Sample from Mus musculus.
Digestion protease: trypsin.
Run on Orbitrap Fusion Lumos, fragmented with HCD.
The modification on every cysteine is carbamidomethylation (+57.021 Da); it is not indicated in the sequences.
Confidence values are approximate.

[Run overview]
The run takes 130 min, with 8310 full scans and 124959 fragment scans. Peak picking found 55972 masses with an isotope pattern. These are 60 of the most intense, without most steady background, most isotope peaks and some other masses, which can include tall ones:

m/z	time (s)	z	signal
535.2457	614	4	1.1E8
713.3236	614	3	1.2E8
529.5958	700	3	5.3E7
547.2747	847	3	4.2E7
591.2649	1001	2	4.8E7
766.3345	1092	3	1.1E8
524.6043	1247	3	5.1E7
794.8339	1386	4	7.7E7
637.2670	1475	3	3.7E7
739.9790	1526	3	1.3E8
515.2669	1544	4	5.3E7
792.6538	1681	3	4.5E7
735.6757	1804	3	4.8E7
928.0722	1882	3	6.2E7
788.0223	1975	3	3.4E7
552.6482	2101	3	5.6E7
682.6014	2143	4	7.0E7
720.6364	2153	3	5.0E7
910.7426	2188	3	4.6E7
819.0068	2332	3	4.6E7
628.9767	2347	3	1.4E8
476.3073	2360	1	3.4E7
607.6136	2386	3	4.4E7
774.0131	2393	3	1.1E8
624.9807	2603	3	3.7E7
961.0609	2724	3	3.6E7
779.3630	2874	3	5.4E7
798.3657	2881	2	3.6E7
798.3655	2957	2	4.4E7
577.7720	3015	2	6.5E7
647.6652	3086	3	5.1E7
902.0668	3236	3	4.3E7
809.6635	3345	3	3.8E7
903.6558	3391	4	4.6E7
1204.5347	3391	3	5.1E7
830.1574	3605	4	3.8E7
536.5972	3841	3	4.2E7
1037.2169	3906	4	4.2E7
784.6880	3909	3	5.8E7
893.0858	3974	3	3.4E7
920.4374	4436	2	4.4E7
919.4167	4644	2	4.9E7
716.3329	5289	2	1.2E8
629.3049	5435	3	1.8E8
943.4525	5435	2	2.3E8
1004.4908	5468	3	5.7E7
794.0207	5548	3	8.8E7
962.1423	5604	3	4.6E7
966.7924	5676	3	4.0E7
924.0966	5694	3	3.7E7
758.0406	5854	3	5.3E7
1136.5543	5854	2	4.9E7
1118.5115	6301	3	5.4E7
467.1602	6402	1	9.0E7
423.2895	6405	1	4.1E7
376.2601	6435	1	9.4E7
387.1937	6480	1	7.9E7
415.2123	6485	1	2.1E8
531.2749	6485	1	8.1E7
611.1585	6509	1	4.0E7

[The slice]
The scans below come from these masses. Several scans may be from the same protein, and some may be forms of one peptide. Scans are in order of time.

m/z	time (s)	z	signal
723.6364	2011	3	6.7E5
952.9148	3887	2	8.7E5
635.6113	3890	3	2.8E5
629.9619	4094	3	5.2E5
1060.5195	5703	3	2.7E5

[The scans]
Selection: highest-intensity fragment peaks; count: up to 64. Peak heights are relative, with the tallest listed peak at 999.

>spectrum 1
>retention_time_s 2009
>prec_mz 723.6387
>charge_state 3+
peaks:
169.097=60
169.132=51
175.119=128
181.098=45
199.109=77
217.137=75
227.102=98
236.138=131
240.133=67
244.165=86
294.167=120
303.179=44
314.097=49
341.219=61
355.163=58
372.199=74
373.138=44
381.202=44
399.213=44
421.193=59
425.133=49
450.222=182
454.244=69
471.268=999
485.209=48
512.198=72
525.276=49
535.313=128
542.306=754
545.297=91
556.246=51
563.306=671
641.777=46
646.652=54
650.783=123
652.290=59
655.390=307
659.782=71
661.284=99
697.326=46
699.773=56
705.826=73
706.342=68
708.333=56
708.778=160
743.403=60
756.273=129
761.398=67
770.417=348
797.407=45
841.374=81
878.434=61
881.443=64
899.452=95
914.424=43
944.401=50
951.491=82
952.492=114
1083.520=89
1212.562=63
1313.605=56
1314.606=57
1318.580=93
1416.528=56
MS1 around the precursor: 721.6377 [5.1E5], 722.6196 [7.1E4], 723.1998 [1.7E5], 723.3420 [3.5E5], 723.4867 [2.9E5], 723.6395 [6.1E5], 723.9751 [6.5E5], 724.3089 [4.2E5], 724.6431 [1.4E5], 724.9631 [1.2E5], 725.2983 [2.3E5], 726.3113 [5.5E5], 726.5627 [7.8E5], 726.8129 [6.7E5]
What it could be: {"RHSS[Phospho]LPTES[Phospho]DEDIAPAQR": "weak", "RHSS[Phospho]LPT[Phospho]ESDEDIAPAQR": "very weak", "RHS[Phospho]SLPTES[Phospho]DEDIAPAQR": "very weak"}
Peak identities, assuming the first: 175.119 is y1 | 303.179 is y2 | 471.268 is y4 | 236.138 is y4 2+ | 542.306 is y5 | 655.390 is y6 | 770.417 is y7 | 899.452 is y8 | 294.167 is b2 | 381.202 is b3 | 661.284 is b5 | 454.244 is y4-NH3 | 525.276 is y5-NH3 | 881.443 is y8-H2O | 1083.520 is y10-H3PO4 | 1212.562 is y11-H3PO4 | 1313.605 is y12-H3PO4 | 705.826 is y13-H3PO4 2+ | 450.222 is b4-H3PO4 | 563.306 is b5-H3PO4 | 761.398 is b7-H3PO4 | 841.374 is b7-H2O | 421.193 is b7-H2O 2+ | 708.778 is b12-H3PO4 2+ | 169.097 is int(AP) | 181.098 is int(PT-H2O) | 199.109 is int(PT) | 240.133 is int(APA) | 1314.606 is y12-H3PO4 iso1

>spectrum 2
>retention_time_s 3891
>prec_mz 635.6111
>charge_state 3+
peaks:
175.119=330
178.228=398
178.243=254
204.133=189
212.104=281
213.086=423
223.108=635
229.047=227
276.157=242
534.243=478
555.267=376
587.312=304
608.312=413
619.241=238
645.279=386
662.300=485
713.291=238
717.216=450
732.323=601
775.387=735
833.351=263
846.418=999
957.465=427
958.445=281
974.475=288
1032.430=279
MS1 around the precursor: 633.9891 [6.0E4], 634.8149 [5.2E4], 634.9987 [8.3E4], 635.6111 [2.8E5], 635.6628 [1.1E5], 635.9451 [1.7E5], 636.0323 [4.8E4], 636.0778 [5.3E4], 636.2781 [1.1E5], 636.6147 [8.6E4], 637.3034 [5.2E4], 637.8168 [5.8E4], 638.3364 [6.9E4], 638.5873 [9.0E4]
What it could be: {"SYSS[Phospho]PDITQALQEEEK": "weak", "S[Phospho]YSSPDITQALQEEEK": "very weak", "SYS[Phospho]SPDITQALQEEEK": "very weak"}
Peak identities, assuming the first: 276.157 is y2 | 534.243 is y4 | 662.300 is y5 | 775.387 is y6 | 846.418 is y7 | 974.475 is y8 | 717.216 is b6 | 645.279 is y5-NH3 | 957.465 is y8-NH3 | 619.241 is b6-H3PO4 | 732.323 is b7-H3PO4 | 223.108 is a2 | 213.086 is int(PD)

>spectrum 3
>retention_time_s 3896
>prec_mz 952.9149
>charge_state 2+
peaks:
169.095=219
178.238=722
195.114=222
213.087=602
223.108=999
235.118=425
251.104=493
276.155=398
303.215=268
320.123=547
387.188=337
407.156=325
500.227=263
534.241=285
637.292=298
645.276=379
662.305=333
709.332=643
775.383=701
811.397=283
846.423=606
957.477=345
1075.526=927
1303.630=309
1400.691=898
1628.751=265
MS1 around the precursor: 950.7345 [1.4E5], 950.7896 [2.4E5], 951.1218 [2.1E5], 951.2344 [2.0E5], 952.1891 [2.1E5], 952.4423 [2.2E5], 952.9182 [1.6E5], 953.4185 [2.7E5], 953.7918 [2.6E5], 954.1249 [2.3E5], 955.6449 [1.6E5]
What it could be: {"SYS[Phospho]SPDITQALQEEEK": "weak", "SYSS[Phospho]PDITQALQEEEK": "very weak"}
Peak identities, assuming the first: 276.155 is y2 | 534.241 is y4 | 662.305 is y5 | 775.383 is y6 | 846.423 is y7 | 1075.526 is y9 | 1303.630 is y11 | 1400.691 is y12 | 251.104 is b2 | 387.188 is y3-H2O | 645.276 is y5-NH3 | 320.123 is b3-H3PO4 | 407.156 is b4-H3PO4 | 223.108 is a2 | 213.087 is int(PD)

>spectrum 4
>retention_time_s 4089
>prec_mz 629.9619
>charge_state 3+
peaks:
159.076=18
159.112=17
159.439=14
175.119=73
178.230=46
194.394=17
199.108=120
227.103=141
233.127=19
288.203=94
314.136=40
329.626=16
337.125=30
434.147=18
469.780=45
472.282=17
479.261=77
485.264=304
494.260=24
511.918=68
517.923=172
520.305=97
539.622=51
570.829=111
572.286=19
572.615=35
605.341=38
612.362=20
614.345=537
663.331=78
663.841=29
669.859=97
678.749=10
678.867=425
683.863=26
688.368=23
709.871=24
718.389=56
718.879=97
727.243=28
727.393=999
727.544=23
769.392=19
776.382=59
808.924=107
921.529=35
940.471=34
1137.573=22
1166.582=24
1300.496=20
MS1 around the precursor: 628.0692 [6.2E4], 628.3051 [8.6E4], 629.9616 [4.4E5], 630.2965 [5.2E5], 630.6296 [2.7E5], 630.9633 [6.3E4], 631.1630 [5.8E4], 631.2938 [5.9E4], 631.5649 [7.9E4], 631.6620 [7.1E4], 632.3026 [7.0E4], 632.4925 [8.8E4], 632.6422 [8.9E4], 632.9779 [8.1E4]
What it could be: {"[Acetyl]-MYPESTTGS[Phospho]PARLSLR": "weak", "[Acetyl]-MYPESTTGSPARLS[Phospho]LR": "weak"}
Peak identities, assuming the first: 175.119 is y1 | 288.203 is y2 | 1137.573 is y10 | 663.331 is y12 2+ | 776.382 is y14 2+ | 517.923 is y14 3+ | 337.125 is b2 | 469.780 is y9-H3PO4 2+ | 520.305 is y10-H3PO4 2+ | 570.829 is y11-H3PO4 2+ | 614.345 is y12-H3PO4 2+ | 678.867 is y13-H3PO4 2+ | 727.393 is y14-H3PO4 2+ | 808.924 is y15-H3PO4 2+ | 159.076 is int(TG) | 199.108 is int(PE-CO) | 227.103 is int(PE) | 314.136 is int(PES)

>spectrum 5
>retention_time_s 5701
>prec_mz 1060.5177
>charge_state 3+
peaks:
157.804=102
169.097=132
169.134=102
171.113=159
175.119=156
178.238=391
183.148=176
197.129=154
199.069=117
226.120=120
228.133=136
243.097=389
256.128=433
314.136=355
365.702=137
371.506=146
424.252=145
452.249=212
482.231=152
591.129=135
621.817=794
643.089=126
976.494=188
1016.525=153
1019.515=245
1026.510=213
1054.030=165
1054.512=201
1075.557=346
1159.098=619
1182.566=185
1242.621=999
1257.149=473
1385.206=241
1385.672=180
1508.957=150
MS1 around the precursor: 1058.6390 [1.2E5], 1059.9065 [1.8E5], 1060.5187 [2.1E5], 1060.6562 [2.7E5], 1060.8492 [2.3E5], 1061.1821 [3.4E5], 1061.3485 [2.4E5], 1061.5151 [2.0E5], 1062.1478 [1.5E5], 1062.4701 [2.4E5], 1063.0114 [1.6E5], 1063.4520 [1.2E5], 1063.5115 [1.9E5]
What it could be: {"[Acetyl]-AEAPASPVPLS[Phospho]PLEVELDPEFEPQSRPR": "strong"}
Peak identities: 175.119 is y1 | 1016.525 is y8 | 1242.621 is y10 | 621.817 is y10 2+ | 1019.515 is y17 2+ | 1385.206 is y24 2+ | 243.097 is b2 | 314.136 is b3 | 482.231 is b5 | 1054.030 is y18-H3PO4 2+ | 1159.098 is y20-H3PO4 2+ | 1257.149 is y22-H3PO4 2+ | 1054.512 is prec-H2O 3+ | 169.097 is int(AP) | 169.134 is int(PV-CO) | 197.129 is int(PV) | 226.120 is int(PQ) | 256.128 is int(PAS) | 452.249 is int(PASPV)

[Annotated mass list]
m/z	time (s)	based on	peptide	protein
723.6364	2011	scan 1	RHSS[Phospho]LPTES[Phospho]DEDIAPAQR (site uncertain)	Ap3d1
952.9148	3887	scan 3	SYS[Phospho]SPDITQALQEEEK (site uncertain)	Usp8
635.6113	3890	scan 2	SYSS[Phospho]PDITQALQEEEK (site uncertain)	Usp8
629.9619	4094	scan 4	[Acetyl]-MYPESTTGS[Phospho]PARLSLR (site uncertain)	Kcnab2
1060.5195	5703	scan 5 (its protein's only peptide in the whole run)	[Acetyl]-AEAPASPVPLS[Phospho]PLEVELDPEFEPQSRPR	Foxo3 (rests on one peptide)